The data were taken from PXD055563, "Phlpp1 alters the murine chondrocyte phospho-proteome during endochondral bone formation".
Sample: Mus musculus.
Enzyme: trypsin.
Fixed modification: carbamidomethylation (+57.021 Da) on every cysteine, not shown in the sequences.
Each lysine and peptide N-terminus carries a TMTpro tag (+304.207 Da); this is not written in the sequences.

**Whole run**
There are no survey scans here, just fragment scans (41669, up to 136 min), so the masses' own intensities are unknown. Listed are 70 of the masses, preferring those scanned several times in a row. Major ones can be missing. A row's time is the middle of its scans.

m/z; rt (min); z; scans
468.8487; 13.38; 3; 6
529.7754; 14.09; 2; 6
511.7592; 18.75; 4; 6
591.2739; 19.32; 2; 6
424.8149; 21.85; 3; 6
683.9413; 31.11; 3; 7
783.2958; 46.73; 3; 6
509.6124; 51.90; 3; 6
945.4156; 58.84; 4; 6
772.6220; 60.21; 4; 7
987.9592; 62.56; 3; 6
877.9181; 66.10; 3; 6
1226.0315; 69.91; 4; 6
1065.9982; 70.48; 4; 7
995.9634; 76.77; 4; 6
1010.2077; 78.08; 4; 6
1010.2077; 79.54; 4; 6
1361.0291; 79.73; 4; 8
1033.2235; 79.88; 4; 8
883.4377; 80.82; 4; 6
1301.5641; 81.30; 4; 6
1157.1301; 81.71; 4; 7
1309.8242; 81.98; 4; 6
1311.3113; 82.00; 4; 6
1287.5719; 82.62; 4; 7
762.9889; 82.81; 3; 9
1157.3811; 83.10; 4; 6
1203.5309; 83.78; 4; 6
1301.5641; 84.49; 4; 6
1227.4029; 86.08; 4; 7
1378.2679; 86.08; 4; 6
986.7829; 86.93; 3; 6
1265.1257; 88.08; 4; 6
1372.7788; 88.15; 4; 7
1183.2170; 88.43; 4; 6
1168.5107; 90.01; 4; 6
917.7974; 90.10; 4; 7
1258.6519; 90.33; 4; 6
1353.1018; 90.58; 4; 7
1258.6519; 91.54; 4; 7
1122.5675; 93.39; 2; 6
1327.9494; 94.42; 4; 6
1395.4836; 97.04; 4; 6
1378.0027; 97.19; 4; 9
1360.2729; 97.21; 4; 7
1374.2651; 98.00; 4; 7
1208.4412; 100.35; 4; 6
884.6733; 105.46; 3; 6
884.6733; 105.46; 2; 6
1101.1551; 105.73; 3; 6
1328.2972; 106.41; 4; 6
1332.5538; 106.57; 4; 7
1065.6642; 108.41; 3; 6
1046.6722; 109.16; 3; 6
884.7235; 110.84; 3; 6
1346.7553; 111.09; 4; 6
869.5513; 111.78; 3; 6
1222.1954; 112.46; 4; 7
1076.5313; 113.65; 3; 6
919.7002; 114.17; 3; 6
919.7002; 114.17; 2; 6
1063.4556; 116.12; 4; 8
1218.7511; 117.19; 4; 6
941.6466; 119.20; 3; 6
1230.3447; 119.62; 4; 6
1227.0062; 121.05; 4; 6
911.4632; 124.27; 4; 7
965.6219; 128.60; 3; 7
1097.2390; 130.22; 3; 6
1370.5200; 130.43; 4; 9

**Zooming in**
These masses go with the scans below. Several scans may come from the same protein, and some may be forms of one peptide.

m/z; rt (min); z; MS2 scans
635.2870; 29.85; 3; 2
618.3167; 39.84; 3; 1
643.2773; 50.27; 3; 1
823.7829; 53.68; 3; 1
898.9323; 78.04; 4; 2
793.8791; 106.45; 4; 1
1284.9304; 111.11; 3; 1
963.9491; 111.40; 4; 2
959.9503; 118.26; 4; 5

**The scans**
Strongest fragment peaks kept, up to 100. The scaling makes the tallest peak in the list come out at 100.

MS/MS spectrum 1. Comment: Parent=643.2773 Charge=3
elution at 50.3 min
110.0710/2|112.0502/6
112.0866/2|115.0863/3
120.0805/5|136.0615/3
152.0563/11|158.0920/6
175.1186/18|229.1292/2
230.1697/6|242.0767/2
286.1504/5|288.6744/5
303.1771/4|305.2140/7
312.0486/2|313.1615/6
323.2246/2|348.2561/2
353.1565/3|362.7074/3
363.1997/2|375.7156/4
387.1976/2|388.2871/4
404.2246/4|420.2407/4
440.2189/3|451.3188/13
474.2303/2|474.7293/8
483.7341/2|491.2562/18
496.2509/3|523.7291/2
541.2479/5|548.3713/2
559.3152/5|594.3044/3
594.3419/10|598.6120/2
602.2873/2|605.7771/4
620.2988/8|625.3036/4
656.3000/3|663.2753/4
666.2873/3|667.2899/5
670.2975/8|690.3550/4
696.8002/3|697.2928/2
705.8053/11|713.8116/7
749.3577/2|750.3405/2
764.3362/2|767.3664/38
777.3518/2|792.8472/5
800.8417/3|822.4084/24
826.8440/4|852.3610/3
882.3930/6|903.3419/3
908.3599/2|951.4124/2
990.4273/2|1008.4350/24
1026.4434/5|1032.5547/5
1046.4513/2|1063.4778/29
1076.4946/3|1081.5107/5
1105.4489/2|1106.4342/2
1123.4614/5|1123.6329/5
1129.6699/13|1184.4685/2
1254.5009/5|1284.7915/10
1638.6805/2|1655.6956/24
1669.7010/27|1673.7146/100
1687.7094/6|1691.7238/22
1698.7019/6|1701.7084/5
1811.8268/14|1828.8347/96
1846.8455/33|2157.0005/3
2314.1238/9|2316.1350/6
First choice: DRMDGS(ph)DFESTGAR (secure, 99%)
What each peak is:
- 112.0866: imm R-NH3
- 120.0805: imm F
- 158.0920: y1-NH3
- 175.1186: y1
- 229.1292: y2-NH3
- 286.1504: y3-NH3
- 288.6744: b2++
- 303.1771: y3
- 305.2140: intact tag
- 387.1976: y4-NH3
- 404.2246: y4
- 420.2407: b1
- 440.2189: b5++
- 474.2303: y5-NH3
- 474.7293: b6-H3PO4++
- 491.2562: y5
- 559.3152: b2-NH3
- 602.2873: y6-H2O
- 605.7771: b8-H3PO4++
- 620.2988: y6
- 670.2975: b9-H3PO4++
- 690.3550: b3-NH3
- 705.8053: y13-H3PO4++
- 713.8116: b10-H3PO4++
- 749.3577: y7-H2O
- 750.3405: y7-NH3
- 764.3362: b11-H3PO4++
- 767.3664: y7
- 792.8472: b12-H3PO4++
- 822.4084: b4
- 882.3930: y8
- 951.4124: y9-H3PO4
- 1008.4350: y10-H3PO4
- 1063.4778: b7-H3PO4
- 1123.4614: y11-H3PO4
- 1254.5009: y12-H3PO4

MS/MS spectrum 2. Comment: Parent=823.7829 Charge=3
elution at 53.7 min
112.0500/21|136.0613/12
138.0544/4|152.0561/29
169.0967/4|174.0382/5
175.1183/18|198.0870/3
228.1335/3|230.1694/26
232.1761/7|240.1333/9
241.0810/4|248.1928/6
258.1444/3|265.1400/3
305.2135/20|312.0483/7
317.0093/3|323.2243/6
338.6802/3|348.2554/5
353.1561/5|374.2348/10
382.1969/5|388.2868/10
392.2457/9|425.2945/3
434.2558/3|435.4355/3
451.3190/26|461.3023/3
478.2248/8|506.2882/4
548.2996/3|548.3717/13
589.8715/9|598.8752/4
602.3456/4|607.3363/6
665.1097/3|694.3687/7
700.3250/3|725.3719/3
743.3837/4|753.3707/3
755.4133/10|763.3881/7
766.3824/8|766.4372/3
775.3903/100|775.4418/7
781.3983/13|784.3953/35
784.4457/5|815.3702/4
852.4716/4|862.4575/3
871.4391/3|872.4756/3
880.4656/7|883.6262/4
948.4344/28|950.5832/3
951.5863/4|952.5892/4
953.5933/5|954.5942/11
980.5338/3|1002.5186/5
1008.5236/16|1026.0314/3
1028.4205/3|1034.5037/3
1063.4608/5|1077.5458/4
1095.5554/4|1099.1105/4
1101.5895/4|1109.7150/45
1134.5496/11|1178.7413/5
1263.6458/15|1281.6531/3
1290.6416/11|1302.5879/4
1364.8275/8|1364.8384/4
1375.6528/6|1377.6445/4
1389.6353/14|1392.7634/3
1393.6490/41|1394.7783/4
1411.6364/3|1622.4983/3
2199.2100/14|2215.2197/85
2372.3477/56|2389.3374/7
First choice: unidentified

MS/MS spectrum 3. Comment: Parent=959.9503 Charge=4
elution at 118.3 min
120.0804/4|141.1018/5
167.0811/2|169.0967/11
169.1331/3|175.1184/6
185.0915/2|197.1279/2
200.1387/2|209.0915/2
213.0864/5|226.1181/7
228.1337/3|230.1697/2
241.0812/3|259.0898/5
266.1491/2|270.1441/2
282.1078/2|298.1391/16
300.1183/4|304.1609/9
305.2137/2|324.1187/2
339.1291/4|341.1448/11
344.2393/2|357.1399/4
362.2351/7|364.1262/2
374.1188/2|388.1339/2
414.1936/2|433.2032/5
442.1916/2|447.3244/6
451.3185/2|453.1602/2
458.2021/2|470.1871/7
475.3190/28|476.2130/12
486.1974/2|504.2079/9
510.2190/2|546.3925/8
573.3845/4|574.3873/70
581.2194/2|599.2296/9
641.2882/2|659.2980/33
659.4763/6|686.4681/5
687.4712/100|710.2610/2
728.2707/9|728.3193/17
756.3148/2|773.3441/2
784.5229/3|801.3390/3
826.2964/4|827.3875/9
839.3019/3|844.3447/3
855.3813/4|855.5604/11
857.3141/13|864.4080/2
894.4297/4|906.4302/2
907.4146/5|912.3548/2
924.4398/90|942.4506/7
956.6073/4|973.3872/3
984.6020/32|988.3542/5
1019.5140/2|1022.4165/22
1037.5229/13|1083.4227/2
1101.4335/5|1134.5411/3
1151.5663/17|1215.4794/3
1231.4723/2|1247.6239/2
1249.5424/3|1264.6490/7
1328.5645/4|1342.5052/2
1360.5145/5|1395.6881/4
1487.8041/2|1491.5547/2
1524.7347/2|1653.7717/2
First choice: GLVLPAEPDSGFPQDEEEEMLNLPVS(ph)PEEER (secure, 99%)
What each peak is:
- 120.0804: imm F
- 141.1018: int. PA-CO
- 169.0967: int. PA
- 169.1331: int. PV-CO
- 175.1184: y1
- 185.0915: int. PD-CO
- 197.1279: int. PV
- 200.1387: int. LN-CO
- 213.0864: int. PD
- 226.1181: int. PQ
- 228.1337: int. LN
- 241.0812: int. EE-H2O
- 259.0898: int. EE
- 282.1078: int. PDS-H2O
- 298.1391: int. PAE
- 300.1183: int. PDS
- 304.1609: y2
- 305.2137: intact tag
- 341.1448: int. PQD
- 357.1399: int. PDSG
- 362.2351: b1
- 364.1262: int. PVS(ph)
- 374.1188: int. DEE
- 388.1339: int. EEE
- 414.1936: y7-H3PO4++
- 433.2032: y3
- 447.3244: a2
- 470.1871: int. PQDE
- 475.3190: b2
- 504.2079: int. PDSGF
- 510.2190: int. PAEPD
- 546.3925: a3
- 574.3873: b3
- 599.2296: int. PQDEE
- 641.2882: y5-H2O
- 659.2980: y5
- 659.4763: a4
- 687.4712: b4
- 728.2707: int. PQDEEE
- 728.3193: y6-H3PO4
- 784.5229: b5
- 826.2964: y6
- 827.3875: y7-H3PO4
- 855.5604: b6
- 924.4398: y8-H3PO4
- 956.6073: a7
- 984.6020: b7
- 1022.4165: y8
- 1037.5229: y9-H3PO4
- 1151.5663: y10-H3PO4
- 1249.5424: y10
- 1264.6490: y11-H3PO4
- 1395.6881: y12-H3PO4
- 1487.8041: b12
- 1524.7347: y13-H3PO4
- 1653.7717: y14-H3PO4

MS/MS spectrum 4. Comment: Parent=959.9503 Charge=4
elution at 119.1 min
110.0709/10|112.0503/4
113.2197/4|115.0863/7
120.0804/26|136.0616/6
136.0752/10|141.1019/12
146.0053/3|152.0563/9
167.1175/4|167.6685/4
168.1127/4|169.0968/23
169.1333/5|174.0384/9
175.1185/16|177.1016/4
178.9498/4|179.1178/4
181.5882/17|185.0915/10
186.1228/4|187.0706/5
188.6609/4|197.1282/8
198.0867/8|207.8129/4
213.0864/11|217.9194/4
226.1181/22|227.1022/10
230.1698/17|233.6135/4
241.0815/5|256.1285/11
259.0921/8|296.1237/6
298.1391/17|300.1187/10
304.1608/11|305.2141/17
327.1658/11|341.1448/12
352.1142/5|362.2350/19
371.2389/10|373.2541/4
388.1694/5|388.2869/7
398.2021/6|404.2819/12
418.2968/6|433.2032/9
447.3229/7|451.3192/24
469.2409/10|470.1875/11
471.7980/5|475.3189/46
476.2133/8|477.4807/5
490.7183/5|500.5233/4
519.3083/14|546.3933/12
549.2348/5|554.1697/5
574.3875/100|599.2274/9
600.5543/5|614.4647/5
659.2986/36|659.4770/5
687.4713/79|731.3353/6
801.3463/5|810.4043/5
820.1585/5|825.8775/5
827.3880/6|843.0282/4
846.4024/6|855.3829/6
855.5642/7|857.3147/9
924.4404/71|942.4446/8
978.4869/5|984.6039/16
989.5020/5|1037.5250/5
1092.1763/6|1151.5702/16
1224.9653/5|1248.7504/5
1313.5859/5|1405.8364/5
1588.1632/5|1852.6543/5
Same precursor as scan 3. The peaks in common include that scan's b3, b4, b6, b7, y1, y2, y3 and y5.
First choice: GLVLPAEPDSGFPQDEEEEMLNLPVS(ph)PEEER (probable, 90%)
What each peak is:
- 120.0804: imm F
- 141.1019: int. PA-CO
- 169.0968: int. PA
- 169.1333: int. PV-CO
- 175.1185: y1
- 185.0915: int. PD-CO
- 197.1282: int. PV
- 213.0864: int. PD
- 226.1181: int. PQ
- 227.1022: int. EP
- 241.0815: int. EE-H2O
- 259.0921: int. EE
- 298.1391: int. PAE
- 300.1187: int. PDS
- 304.1608: y2
- 305.2141: intact tag
- 341.1448: int. PQD
- 362.2350: b1
- 433.2032: y3
- 447.3229: a2
- 470.1875: int. PQDE
- 475.3189: b2
- 546.3933: a3
- 574.3875: b3
- 599.2274: int. PQDEE
- 659.2986: y5
- 659.4770: a4
- 687.4713: b4
- 827.3880: y7-H3PO4
- 855.5642: b6
- 924.4404: y8-H3PO4
- 984.6039: b7
- 1037.5250: y9-H3PO4
- 1151.5702: y10-H3PO4

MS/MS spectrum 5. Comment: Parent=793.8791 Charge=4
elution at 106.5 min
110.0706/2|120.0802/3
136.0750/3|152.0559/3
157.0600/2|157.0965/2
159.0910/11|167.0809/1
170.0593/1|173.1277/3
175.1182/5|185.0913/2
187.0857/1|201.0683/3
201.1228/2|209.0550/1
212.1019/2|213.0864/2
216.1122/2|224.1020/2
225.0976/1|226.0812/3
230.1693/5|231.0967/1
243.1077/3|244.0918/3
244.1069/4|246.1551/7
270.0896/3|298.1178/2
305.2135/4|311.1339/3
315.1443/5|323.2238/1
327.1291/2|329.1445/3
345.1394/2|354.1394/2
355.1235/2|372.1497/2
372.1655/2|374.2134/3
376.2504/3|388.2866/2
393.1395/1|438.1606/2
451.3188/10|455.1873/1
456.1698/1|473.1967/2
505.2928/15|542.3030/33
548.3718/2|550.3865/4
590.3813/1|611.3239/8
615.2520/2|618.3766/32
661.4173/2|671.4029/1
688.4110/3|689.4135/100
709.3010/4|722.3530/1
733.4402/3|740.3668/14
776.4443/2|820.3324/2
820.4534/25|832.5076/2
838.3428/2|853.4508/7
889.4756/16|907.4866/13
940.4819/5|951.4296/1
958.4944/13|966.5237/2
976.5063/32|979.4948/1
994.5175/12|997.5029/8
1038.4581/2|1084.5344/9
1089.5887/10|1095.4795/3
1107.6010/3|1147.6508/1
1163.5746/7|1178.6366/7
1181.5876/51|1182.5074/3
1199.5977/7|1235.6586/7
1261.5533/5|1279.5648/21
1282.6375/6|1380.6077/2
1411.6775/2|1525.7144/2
First choice: AELAMSSLAGWQNETPSGSLES(ph)PAQAR (secure, 99%)
What each peak is:
- 157.0965: int. PS-CO
- 159.0910: imm W
- 167.0809: int. PS-H2O
- 173.1277: int. SL-CO
- 175.1182: y1
- 185.0913: int. PS
- 201.1228: int. SL
- 213.0864: int. ET-H2O
- 216.1122: int. GW-CO
- 226.0812: int. NE-H2O
- 231.0967: int. ET
- 243.1077: int. QN
- 244.0918: int. NE
- 244.1069: int. GW
- 246.1551: y2
- 305.2135: intact tag
- 315.1443: int. WQ
- 327.1291: int. NET-H2O
- 329.1445: int. PSGS
- 345.1394: int. NET
- 354.1394: int. QNE-H2O
- 372.1497: int. QNE
- 372.1655: int. GWQ
- 374.2134: y3
- 376.2504: b1
- 473.1967: int. QNET
- 505.2928: b2
- 542.3030: y5
- 590.3813: a3
- 611.3239: y6-H3PO4
- 618.3766: b3
- 661.4173: a4
- 671.4029: b4-H2O
- 689.4135: b4
- 709.3010: y6
- 740.3668: y7-H3PO4
- 820.3324: y7-H2O
- 820.4534: b5
- 838.3428: y7
- 853.4508: y8-H3PO4
- 889.4756: b6-H2O
- 907.4866: b6
- 940.4819: y9-H3PO4
- 951.4296: y8
- 966.5237: a7
- 976.5063: b7-H2O
- 994.5175: b7
- 997.5029: y10-H3PO4
- 1038.4581: y9
- 1084.5344: y11-H3PO4
- 1089.5887: b8-H2O
- 1095.4795: y10
- 1107.6010: b8
- 1178.6366: b9
- 1181.5876: y12-H3PO4
- 1182.5074: y11
- 1235.6586: b10
- 1261.5533: y12-H2O
- 1279.5648: y12
- 1282.6375: y13-H3PO4
- 1380.6077: y13
- 1411.6775: y14-H3PO4
- 1525.7144: y15-H3PO4

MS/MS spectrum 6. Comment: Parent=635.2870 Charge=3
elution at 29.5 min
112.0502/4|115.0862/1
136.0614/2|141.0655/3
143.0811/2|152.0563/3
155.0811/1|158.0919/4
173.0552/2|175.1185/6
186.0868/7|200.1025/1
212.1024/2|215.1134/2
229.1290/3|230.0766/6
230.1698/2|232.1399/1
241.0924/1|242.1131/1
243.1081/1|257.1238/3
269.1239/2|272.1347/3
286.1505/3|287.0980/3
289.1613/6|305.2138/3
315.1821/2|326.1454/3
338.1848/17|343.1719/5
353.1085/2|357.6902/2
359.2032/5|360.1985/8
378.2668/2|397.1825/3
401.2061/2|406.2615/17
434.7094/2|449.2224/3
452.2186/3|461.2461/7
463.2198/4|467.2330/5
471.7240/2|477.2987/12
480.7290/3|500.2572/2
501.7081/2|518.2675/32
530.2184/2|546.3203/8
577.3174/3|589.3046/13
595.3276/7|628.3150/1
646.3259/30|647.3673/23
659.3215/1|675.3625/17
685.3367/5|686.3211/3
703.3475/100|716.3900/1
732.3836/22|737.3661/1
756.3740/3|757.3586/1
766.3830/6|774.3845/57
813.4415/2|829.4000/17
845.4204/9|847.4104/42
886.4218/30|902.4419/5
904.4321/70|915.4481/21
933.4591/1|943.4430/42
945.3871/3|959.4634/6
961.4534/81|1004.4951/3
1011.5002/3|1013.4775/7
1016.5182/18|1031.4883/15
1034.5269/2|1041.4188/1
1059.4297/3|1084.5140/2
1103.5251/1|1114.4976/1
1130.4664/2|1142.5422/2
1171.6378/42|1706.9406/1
First choice: TAS(ph)EGDGGAAGGAGTAGGR (secure, 99%)
What each peak is:
- 115.0862: int. AA-CO
- 143.0811: int. AA
- 158.0919: y1-NH3
- 173.0552: int. GD
- 175.1185: y1
- 186.0868: int. GGA
- 200.1025: int. GAA
- 215.1134: y2-NH3
- 230.0766: int. GDG
- 232.1399: y2
- 243.1081: int. GGAG
- 257.1238: int. GGAA
- 272.1347: y3-NH3
- 286.1505: y7-H2O++
- 287.0980: int. GDGG
- 289.1613: y3
- 305.2138: intact tag
- 343.1719: y4-NH3
- 360.1985: y4
- 378.2668: a1
- 406.2615: b1
- 461.2461: y5
- 471.7240: y13-NH3++
- 477.2987: b2
- 500.2572: y6-H2O
- 518.2675: y6
- 546.3203: b3-H3PO4
- 589.3046: y7
- 628.3150: y8-H2O
- 646.3259: y8
- 675.3625: b4-H3PO4
- 685.3367: y9-H2O
- 686.3211: y9-NH3
- 703.3475: y9
- 732.3836: b5-H3PO4
- 756.3740: y10-H2O
- 757.3586: y10-NH3
- 774.3845: y10
- 845.4204: y11
- 847.4104: b6-H3PO4
- 902.4419: y12
- 904.4321: b7-H3PO4
- 945.3871: b6
- 959.4634: y13
- 961.4534: b8-H3PO4
- 1041.4188: b8-H2O
- 1059.4297: b8
- 1103.5251: b10-H3PO4
- 1130.4664: b9

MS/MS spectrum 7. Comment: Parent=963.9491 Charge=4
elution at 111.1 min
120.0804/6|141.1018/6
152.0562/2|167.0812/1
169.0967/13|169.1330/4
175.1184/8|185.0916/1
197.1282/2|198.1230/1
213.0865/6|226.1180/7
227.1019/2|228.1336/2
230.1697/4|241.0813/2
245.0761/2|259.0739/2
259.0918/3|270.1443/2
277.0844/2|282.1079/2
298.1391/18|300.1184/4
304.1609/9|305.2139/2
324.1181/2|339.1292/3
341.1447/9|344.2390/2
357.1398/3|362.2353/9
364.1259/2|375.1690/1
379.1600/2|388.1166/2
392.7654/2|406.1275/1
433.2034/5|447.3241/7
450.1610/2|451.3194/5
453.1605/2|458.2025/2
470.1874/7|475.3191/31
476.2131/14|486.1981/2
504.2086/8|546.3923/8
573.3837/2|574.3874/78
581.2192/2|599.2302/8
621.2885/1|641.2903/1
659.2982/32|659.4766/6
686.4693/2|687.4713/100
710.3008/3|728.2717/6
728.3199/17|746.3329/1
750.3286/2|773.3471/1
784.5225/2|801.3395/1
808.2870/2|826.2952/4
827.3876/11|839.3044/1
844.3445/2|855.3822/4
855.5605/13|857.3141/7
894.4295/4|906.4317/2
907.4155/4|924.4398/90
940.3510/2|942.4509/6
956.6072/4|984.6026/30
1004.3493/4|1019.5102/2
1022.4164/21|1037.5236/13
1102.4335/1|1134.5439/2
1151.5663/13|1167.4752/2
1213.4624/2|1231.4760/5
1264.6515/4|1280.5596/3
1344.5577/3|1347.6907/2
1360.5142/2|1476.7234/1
Compared with scan 3, the neutral mass is about 16.00 Da heavier. Shared peaks include scan 3's b6, b7, y1, y2, y3, y5, y6 and y8.
First choice: GLVLPAEPDSGFPQDEEEEM(ox)LNLPVS(ph)PEEER (secure, 99%)
What each peak is:
- 120.0804: imm F
- 141.1018: int. PA-CO
- 169.0967: int. PA
- 169.1330: int. PV-CO
- 175.1184: y1
- 185.0916: int. PD-CO
- 197.1282: int. PV
- 198.1230: int. PQ-CO
- 213.0865: int. PD
- 226.1180: int. PQ
- 227.1019: int. EP
- 228.1336: int. LN
- 241.0813: int. EE-H2O
- 245.0761: int. DE
- 259.0739: int. EM(ox)-H2O
- 259.0918: int. EE
- 277.0844: int. EM(ox)
- 282.1079: int. PDS-H2O
- 298.1391: int. PAE
- 300.1184: int. PDS
- 304.1609: y2
- 305.2139: intact tag
- 341.1447: int. PQD
- 357.1398: int. PDSG
- 362.2353: b1
- 364.1259: int. PVS(ph)
- 375.1690: int. M(ox)LN
- 388.1166: int. EEM(ox)-H2O
- 406.1275: int. EEM(ox)
- 433.2034: y3
- 447.3241: a2
- 470.1874: int. PQDE
- 475.3191: b2
- 504.2086: int. EM(ox)LN
- 546.3923: a3
- 574.3874: b3
- 599.2302: int. PQDEE
- 641.2903: y5-H2O
- 659.2982: y5
- 659.4766: a4
- 687.4713: b4
- 728.2717: int. PQDEEE
- 728.3199: y6-H3PO4
- 746.3329: y12-H2O++
- 784.5225: b5
- 808.2870: y6-H2O
- 826.2952: y6
- 827.3876: y7-H3PO4
- 855.5605: b6
- 924.4398: y8-H3PO4
- 956.6072: a7
- 984.6026: b7
- 1022.4164: y8
- 1037.5236: y9-H3PO4
- 1151.5663: y10-H3PO4
- 1264.6515: y11-H3PO4

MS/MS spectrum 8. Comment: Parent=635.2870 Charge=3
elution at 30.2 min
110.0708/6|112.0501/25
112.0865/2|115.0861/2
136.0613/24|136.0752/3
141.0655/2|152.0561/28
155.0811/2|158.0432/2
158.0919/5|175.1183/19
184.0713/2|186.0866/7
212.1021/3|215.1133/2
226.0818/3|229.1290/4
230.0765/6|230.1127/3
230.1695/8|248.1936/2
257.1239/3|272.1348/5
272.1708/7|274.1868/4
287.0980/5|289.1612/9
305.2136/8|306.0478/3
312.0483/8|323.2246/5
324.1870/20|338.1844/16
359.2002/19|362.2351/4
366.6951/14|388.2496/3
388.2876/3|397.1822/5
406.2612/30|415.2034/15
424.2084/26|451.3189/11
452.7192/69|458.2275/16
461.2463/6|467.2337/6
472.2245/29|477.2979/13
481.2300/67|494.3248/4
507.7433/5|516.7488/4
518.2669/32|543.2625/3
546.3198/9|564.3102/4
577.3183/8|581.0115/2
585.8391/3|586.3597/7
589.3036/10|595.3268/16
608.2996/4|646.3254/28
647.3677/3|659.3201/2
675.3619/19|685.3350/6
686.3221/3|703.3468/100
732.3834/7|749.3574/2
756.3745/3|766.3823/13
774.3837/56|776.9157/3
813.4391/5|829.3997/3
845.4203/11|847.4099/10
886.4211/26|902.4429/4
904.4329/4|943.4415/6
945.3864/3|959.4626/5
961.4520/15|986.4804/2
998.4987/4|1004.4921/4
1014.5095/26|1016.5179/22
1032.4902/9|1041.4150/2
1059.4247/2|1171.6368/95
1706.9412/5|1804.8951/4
The same precursor as scan 6. Shared peaks include that scan's y6, y7, y8, y9, y10, y11, y12 and y13.
First choice: TAS(ph)EGDGGAAGGAGTAGGR (secure, 99%)
What each peak is:
- 112.0865: imm R-NH3
- 158.0919: y1-NH3
- 175.1183: y1
- 186.0866: int. GGA
- 212.1021: int. AGT-H2O
- 215.1133: y2-NH3
- 230.0765: int. GDG
- 230.1127: int. AGT
- 257.1239: int. GGAA
- 272.1348: y3-NH3
- 287.0980: int. GDGG
- 289.1612: y3
- 305.2136: intact tag
- 406.2612: b1
- 461.2463: y5
- 477.2979: b2
- 518.2669: y6
- 546.3198: b3-H3PO4
- 589.3036: y7
- 646.3254: y8
- 675.3619: b4-H3PO4
- 685.3350: y9-H2O
- 686.3221: y9-NH3
- 703.3468: y9
- 732.3834: b5-H3PO4
- 756.3745: y10-H2O
- 774.3837: y10
- 845.4203: y11
- 847.4099: b6-H3PO4
- 902.4429: y12
- 904.4329: b7-H3PO4
- 945.3864: b6
- 959.4626: y13
- 961.4520: b8-H3PO4
- 1032.4902: b9-H3PO4
- 1041.4150: b8-H2O
- 1059.4247: b8

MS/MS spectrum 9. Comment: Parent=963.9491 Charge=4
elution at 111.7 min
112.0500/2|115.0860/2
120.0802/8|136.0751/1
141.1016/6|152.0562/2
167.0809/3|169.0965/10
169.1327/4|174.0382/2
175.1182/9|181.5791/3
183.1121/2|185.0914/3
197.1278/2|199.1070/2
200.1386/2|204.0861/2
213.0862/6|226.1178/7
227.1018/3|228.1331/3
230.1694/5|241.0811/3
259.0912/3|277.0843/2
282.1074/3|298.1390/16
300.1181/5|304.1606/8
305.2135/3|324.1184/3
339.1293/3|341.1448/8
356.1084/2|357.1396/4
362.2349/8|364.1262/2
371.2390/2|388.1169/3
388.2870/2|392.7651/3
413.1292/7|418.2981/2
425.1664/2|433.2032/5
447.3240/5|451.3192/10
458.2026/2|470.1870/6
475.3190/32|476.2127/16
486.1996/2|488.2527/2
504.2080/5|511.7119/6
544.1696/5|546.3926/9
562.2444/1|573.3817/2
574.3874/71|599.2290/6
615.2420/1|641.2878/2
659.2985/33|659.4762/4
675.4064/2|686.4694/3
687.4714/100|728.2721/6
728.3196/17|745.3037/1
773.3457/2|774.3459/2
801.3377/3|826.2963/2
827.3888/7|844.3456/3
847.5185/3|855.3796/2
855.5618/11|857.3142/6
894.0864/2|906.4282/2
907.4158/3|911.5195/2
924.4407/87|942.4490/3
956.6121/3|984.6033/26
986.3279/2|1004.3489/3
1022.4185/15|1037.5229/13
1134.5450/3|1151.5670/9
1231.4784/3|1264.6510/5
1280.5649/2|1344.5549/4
The same precursor as scan 7. Recurring here: scan 7's b6, b7, y1, y2, y3, y5, y6 and y8.
First choice: GLVLPAEPDSGFPQDEEEEM(ox)LNLPVS(ph)PEEER (secure, 99%)
What each peak is:
- 120.0802: imm F
- 141.1016: int. PA-CO
- 169.0965: int. PA
- 169.1327: int. PV-CO
- 175.1182: y1
- 185.0914: int. PD-CO
- 197.1278: int. PV
- 199.1070: int. EP-CO
- 200.1386: int. LN-CO
- 213.0862: int. PD
- 226.1178: int. PQ
- 227.1018: int. EP
- 228.1331: int. LN
- 241.0811: int. EE-H2O
- 259.0912: int. EE
- 277.0843: int. EM(ox)
- 282.1074: int. PDS-H2O
- 298.1390: int. PAE
- 300.1181: int. PDS
- 304.1606: y2
- 305.2135: intact tag
- 341.1448: int. PQD
- 357.1396: int. PDSG
- 362.2349: b1
- 364.1262: int. PVS(ph)
- 433.2032: y3
- 447.3240: a2
- 470.1870: int. PQDE
- 475.3190: b2
- 488.2527: int. M(ox)LNL
- 504.2080: int. EM(ox)LN
- 511.7119: y8++
- 546.3926: a3
- 562.2444: y4
- 574.3874: b3
- 599.2290: int. PQDEE
- 641.2878: y5-H2O
- 659.2985: y5
- 659.4762: a4
- 687.4714: b4
- 728.2721: int. PQDEEE
- 728.3196: y6-H3PO4
- 826.2963: y6
- 827.3888: y7-H3PO4
- 855.5618: b6
- 924.4407: y8-H3PO4
- 956.6121: a7
- 984.6033: b7
- 1022.4185: y8
- 1037.5229: y9-H3PO4
- 1151.5670: y10-H3PO4
- 1264.6510: y11-H3PO4

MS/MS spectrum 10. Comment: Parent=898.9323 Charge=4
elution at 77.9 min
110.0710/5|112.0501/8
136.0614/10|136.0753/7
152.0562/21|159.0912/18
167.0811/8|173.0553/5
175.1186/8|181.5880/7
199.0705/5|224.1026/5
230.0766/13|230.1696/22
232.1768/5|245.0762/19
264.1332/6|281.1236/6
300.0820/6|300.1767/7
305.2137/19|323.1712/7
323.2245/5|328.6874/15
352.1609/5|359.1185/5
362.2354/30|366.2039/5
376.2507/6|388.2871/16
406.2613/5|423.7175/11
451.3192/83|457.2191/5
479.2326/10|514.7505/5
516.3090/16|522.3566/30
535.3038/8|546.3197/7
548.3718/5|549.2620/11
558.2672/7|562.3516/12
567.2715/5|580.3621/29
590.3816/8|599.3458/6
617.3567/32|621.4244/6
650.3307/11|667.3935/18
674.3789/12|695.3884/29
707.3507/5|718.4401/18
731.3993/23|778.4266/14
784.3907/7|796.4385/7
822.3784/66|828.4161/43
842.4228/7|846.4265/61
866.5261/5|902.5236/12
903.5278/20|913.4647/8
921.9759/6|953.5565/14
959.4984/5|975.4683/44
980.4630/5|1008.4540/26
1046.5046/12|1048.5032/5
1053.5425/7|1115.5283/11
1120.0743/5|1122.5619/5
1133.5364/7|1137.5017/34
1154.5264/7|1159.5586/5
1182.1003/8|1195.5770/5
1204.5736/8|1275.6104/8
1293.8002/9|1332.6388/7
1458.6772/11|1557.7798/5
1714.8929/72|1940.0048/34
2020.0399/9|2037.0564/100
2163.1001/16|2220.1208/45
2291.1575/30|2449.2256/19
First choice: GPGTGGDEASAAGGS(ph)PPQPPRLEYYESEK (secure, 99%)
What each peak is:
- 136.0753: imm Y
- 173.0553: int. GD
- 230.0766: int. GGD
- 245.0762: int. DE
- 305.2137: intact tag
- 323.1712: int. PPQ
- 359.1185: int. GGDE
- 362.2354: b1
- 451.3192: y1
- 516.3090: b3
- 562.3516: y2-H2O
- 580.3621: y2
- 599.3458: b4-H2O
- 617.3567: b4
- 667.3935: y3
- 674.3789: b5
- 731.3993: b6
- 778.4266: y4-H2O
- 796.4385: y4
- 828.4161: b7-H2O
- 846.4265: b7
- 913.4647: y12-NH3++
- 921.9759: y12++
- 959.4984: y5
- 975.4683: b8
- 1046.5046: b9
- 1053.5425: y15-H3PO4++
- 1115.5283: b10-H2O
- 1122.5619: y6
- 1133.5364: b10
- 1159.5586: y17++
- 1204.5736: b11
- 1275.6104: b12
- 1332.6388: b13
- 1458.6772: b15-H3PO4
- 1714.8929: y11
- 1940.0048: y13
- 2020.0399: y14-NH3
- 2037.0564: y14
- 2163.1001: y16-H3PO4
- 2220.1208: y17-H3PO4
- 2291.1575: y18-H3PO4
- 2449.2256: y20-H3PO4

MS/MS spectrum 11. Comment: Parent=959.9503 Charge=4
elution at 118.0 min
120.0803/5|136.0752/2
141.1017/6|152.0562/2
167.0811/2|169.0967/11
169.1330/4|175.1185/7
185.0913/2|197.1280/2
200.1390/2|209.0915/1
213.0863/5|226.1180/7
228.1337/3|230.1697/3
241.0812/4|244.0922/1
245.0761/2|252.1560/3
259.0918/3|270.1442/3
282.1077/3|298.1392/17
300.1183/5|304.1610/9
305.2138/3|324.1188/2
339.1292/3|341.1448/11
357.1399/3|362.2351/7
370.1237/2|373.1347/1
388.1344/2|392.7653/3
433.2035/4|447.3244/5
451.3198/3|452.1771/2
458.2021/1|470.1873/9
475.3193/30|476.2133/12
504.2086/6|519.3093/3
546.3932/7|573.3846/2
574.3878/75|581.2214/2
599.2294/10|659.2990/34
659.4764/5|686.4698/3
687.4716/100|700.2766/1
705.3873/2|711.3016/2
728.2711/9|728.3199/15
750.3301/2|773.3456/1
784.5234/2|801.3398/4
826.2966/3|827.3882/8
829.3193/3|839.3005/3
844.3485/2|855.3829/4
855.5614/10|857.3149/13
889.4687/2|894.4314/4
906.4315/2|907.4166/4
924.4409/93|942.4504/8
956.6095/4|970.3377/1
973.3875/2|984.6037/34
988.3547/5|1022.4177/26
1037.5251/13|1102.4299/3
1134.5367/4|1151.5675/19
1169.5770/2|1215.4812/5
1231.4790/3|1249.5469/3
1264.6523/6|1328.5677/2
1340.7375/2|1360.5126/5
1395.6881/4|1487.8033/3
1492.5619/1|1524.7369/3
The same precursor as scan 3 and at about the same time. The peaks in common include that scan's b12, y1, y2, y3, y5, y6, y8 and y10.
First choice: GLVLPAEPDSGFPQDEEEEMLNLPVS(ph)PEEER (secure, 99%)
What each peak is:
- 120.0803: imm F
- 141.1017: int. PA-CO
- 169.0967: int. PA
- 169.1330: int. PV-CO
- 175.1185: y1
- 185.0913: int. PD-CO
- 197.1280: int. PV
- 200.1390: int. LN-CO
- 213.0863: int. PD
- 226.1180: int. PQ
- 228.1337: int. LN
- 241.0812: int. EE-H2O
- 244.0922: int. QD
- 245.0761: int. DE
- 259.0918: int. EE
- 282.1077: int. PDS-H2O
- 298.1392: int. PAE
- 300.1183: int. PDS
- 304.1610: y2
- 305.2138: intact tag
- 341.1448: int. PQD
- 357.1399: int. PDSG
- 362.2351: b1
- 370.1237: int. EEE-H2O
- 373.1347: int. QDE
- 388.1344: int. EEE
- 433.2035: y3
- 447.3244: a2
- 470.1873: int. PQDE
- 475.3193: b2
- 504.2086: int. PDSGF
- 546.3932: a3
- 574.3878: b3
- 599.2294: int. PQDEE
- 659.2990: y5
- 659.4764: a4
- 687.4716: b4
- 728.2711: int. PQDEEE
- 728.3199: y6-H3PO4
- 784.5234: b5
- 826.2966: y6
- 827.3882: y7-H3PO4
- 855.5614: b6
- 924.4409: y8-H3PO4
- 956.6095: a7
- 984.6037: b7
- 1022.4177: y8
- 1037.5251: y9-H3PO4
- 1151.5675: y10-H3PO4
- 1249.5469: y10
- 1264.6523: y11-H3PO4
- 1340.7375: b11
- 1395.6881: y12-H3PO4
- 1487.8033: b12
- 1524.7369: y13-H3PO4

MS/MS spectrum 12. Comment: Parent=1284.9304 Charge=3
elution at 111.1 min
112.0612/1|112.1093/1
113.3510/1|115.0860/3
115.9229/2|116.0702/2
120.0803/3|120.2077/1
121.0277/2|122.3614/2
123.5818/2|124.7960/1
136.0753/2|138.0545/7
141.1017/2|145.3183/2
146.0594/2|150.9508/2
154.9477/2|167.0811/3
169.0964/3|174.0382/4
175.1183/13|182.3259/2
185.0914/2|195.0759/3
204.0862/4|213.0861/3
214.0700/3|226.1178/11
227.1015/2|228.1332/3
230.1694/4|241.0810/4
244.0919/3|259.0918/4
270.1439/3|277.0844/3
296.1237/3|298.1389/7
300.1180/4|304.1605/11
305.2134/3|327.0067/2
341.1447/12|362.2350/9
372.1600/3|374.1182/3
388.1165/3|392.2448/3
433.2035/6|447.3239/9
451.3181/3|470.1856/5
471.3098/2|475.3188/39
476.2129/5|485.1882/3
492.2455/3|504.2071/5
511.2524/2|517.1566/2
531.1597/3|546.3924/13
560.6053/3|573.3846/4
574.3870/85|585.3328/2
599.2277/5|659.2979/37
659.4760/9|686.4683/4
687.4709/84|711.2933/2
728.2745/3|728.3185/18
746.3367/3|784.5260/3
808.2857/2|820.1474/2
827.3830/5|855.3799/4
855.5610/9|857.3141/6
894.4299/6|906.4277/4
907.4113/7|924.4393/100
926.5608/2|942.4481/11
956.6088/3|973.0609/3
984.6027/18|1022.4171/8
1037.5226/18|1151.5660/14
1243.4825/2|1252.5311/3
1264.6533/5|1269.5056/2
The same neutral mass as scan 7, in a different charge state and at about the same time. Recurring here: scan 7's b5, b6, b7, y1, y2, y3, y5 and y8.
First choice: GLVLPAEPDSGFPQDEEEEM(ox)LNLPVS(ph)PEEER (secure, 99%)
What each peak is:
- 120.0803: imm F
- 141.1017: int. PA-CO
- 169.0964: int. PA
- 175.1183: y1
- 185.0914: int. PD-CO
- 213.0861: int. PD
- 226.1178: int. PQ
- 227.1015: int. EP
- 228.1332: int. LN
- 241.0810: int. EE-H2O
- 244.0919: int. QD
- 259.0918: int. EE
- 277.0844: int. EM(ox)
- 298.1389: int. PAE
- 300.1180: int. PDS
- 304.1605: y2
- 305.2134: intact tag
- 341.1447: int. PQD
- 362.2350: b1
- 374.1182: int. DEE
- 433.2035: y3
- 447.3239: a2
- 470.1856: int. PQDE
- 475.3188: b2
- 485.1882: int. PEEE
- 504.2071: int. EM(ox)LN
- 546.3924: a3
- 574.3870: b3
- 599.2277: int. PQDEE
- 659.2979: y5
- 659.4760: a4
- 687.4709: b4
- 728.2745: int. PQDEEE
- 728.3185: y6-H3PO4
- 746.3367: y12-H2O++
- 784.5260: b5
- 808.2857: y6-H2O
- 827.3830: y7-H3PO4
- 855.5610: b6
- 924.4393: y8-H3PO4
- 956.6088: a7
- 984.6027: b7
- 1022.4171: y8
- 1037.5226: y9-H3PO4
- 1151.5660: y10-H3PO4
- 1264.6533: y11-H3PO4

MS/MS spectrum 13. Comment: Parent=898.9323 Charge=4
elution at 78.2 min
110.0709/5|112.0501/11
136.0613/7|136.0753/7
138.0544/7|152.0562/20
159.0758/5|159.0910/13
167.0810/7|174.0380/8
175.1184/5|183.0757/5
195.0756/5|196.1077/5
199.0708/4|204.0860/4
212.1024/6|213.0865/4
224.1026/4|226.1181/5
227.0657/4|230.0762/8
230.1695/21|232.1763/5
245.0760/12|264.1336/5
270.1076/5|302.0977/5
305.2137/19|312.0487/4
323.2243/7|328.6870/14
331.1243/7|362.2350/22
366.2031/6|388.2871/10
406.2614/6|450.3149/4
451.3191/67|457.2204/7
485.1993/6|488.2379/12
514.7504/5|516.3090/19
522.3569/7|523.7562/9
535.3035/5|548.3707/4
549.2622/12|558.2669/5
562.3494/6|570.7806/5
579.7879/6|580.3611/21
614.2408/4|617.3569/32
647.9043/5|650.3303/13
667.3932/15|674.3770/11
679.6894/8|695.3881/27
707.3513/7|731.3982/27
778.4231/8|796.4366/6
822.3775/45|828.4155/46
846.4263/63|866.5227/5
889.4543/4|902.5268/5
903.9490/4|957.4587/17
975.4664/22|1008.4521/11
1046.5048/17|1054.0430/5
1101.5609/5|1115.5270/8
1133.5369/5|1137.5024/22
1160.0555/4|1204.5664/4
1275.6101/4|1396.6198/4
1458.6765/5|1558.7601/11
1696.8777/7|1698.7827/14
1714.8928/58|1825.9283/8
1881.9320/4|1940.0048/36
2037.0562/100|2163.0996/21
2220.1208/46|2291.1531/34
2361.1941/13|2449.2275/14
Same precursor as scan 10 and at about the same time. The peaks in common include scan 10's b12, y1, y2, y3, y4, y11, y13 and y14.
First choice: GPGTGGDEASAAGGS(ph)PPQPPRLEYYESEK (secure, 98%)
What each peak is:
- 136.0753: imm Y
- 159.0758: int. GT
- 226.1181: int. PQ
- 227.0657: int. DE-H2O
- 230.0762: int. GGD
- 245.0760: int. DE
- 302.0977: int. GDE
- 305.2137: intact tag
- 331.1243: int. TGGD
- 362.2350: b1
- 451.3191: y1
- 485.1993: int. PGTGGD
- 516.3090: b3
- 562.3494: y2-H2O
- 580.3611: y2
- 617.3569: b4
- 667.3932: y3
- 674.3770: b5
- 679.6894: y14+++
- 731.3982: b6
- 778.4231: y4-H2O
- 796.4366: y4
- 828.4155: b7-H2O
- 846.4263: b7
- 957.4587: b8-H2O
- 975.4664: b8
- 1046.5048: b9
- 1115.5270: b10-H2O
- 1133.5369: b10
- 1204.5664: b11
- 1275.6101: b12
- 1458.6765: b15-H3PO4
- 1696.8777: y11-H2O
- 1714.8928: y11
- 1825.9283: y12-NH3
- 1940.0048: y13
- 2037.0562: y14
- 2163.0996: y16-H3PO4
- 2220.1208: y17-H3PO4
- 2291.1531: y18-H3PO4
- 2449.2275: y20-H3PO4

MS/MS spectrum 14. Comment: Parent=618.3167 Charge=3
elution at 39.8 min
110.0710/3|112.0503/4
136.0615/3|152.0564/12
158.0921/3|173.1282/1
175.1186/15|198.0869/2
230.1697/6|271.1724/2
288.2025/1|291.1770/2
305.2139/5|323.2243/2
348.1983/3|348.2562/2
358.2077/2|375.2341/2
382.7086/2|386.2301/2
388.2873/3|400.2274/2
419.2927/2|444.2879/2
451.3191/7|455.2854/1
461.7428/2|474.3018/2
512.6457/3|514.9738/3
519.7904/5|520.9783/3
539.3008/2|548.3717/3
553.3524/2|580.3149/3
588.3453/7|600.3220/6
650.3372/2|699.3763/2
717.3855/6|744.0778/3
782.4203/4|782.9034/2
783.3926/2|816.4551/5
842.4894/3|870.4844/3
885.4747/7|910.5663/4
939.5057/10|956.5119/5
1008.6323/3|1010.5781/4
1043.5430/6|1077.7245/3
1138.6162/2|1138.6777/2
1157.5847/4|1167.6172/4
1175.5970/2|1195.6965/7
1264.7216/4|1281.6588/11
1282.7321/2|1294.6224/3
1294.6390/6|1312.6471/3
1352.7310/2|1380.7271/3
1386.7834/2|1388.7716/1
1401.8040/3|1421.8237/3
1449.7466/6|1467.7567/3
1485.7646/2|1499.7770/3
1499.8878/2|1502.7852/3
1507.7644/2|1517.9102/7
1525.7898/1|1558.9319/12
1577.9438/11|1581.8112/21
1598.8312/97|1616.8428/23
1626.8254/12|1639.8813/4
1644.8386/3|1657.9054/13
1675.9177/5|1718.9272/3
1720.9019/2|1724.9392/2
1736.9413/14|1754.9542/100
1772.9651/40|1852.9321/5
First choice: RHNSAS(ph)VENVSLR (secure, 99%)
What each peak is:
- 110.0710: imm H
- 158.0921: y1-NH3
- 175.1186: y1
- 271.1724: y2-NH3
- 288.2025: y2
- 291.1770: b2-NH3++
- 305.2139: intact tag
- 348.1983: b3-NH3++
- 358.2077: y3-NH3
- 375.2341: y3
- 400.2274: b4++
- 474.3018: y4
- 519.7904: b7-H3PO4++
- 588.3453: y5
- 699.3763: y6-H2O
- 717.3855: y6
- 782.4203: b4-NH3
- 816.4551: y7
- 842.4894: a5
- 870.4844: b5
- 885.4747: y8-H3PO4
- 939.5057: b6-H3PO4
- 956.5119: y9-H3PO4
- 1043.5430: y10-H3PO4
- 1157.5847: y11-H3PO4
- 1167.6172: b8-H3PO4
- 1281.6588: b9-H3PO4
- 1294.6390: y12-H3PO4
- 1380.7271: b10-H3PO4
- 1467.7567: b11-H3PO4
- 1852.9321: precursor

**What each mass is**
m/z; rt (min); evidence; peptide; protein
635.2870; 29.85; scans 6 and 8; TAS(ph)EGDGGAAGGAGTAGGR; Irs2
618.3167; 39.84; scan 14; RHNSAS(ph)VENVSLR; Irs2
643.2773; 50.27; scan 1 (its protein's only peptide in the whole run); DRMDGS(ph)DFESTGAR; Ing5 (rests on one peptide)
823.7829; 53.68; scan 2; not assigned; -
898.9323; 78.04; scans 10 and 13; GPGTGGDEASAAGGS(ph)PPQPPRLEYYESEK; Irs2
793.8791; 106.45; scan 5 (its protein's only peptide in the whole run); AELAMSSLAGWQNETPSGSLES(ph)PAQAR; Ank3 (rests on one peptide)
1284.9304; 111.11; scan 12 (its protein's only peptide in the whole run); GLVLPAEPDSGFPQDEEEEM(ox)LNLPVS(ph)PEEER; Tjap1 (rests on one peptide)
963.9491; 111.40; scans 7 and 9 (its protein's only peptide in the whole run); GLVLPAEPDSGFPQDEEEEM(ox)LNLPVS(ph)PEEER; Tjap1 (rests on one peptide)
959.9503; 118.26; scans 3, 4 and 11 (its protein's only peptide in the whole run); GLVLPAEPDSGFPQDEEEEMLNLPVS(ph)PEEER; Tjap1 (rests on one peptide)

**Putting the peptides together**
- Scans 6, 8, 10, 13 and 14: 3 peptides of Insulin receptor substrate 2 (Irs2, P81122). These scans cover residues 52-80, 360-378 and 1160-1172 of its 1321 residues.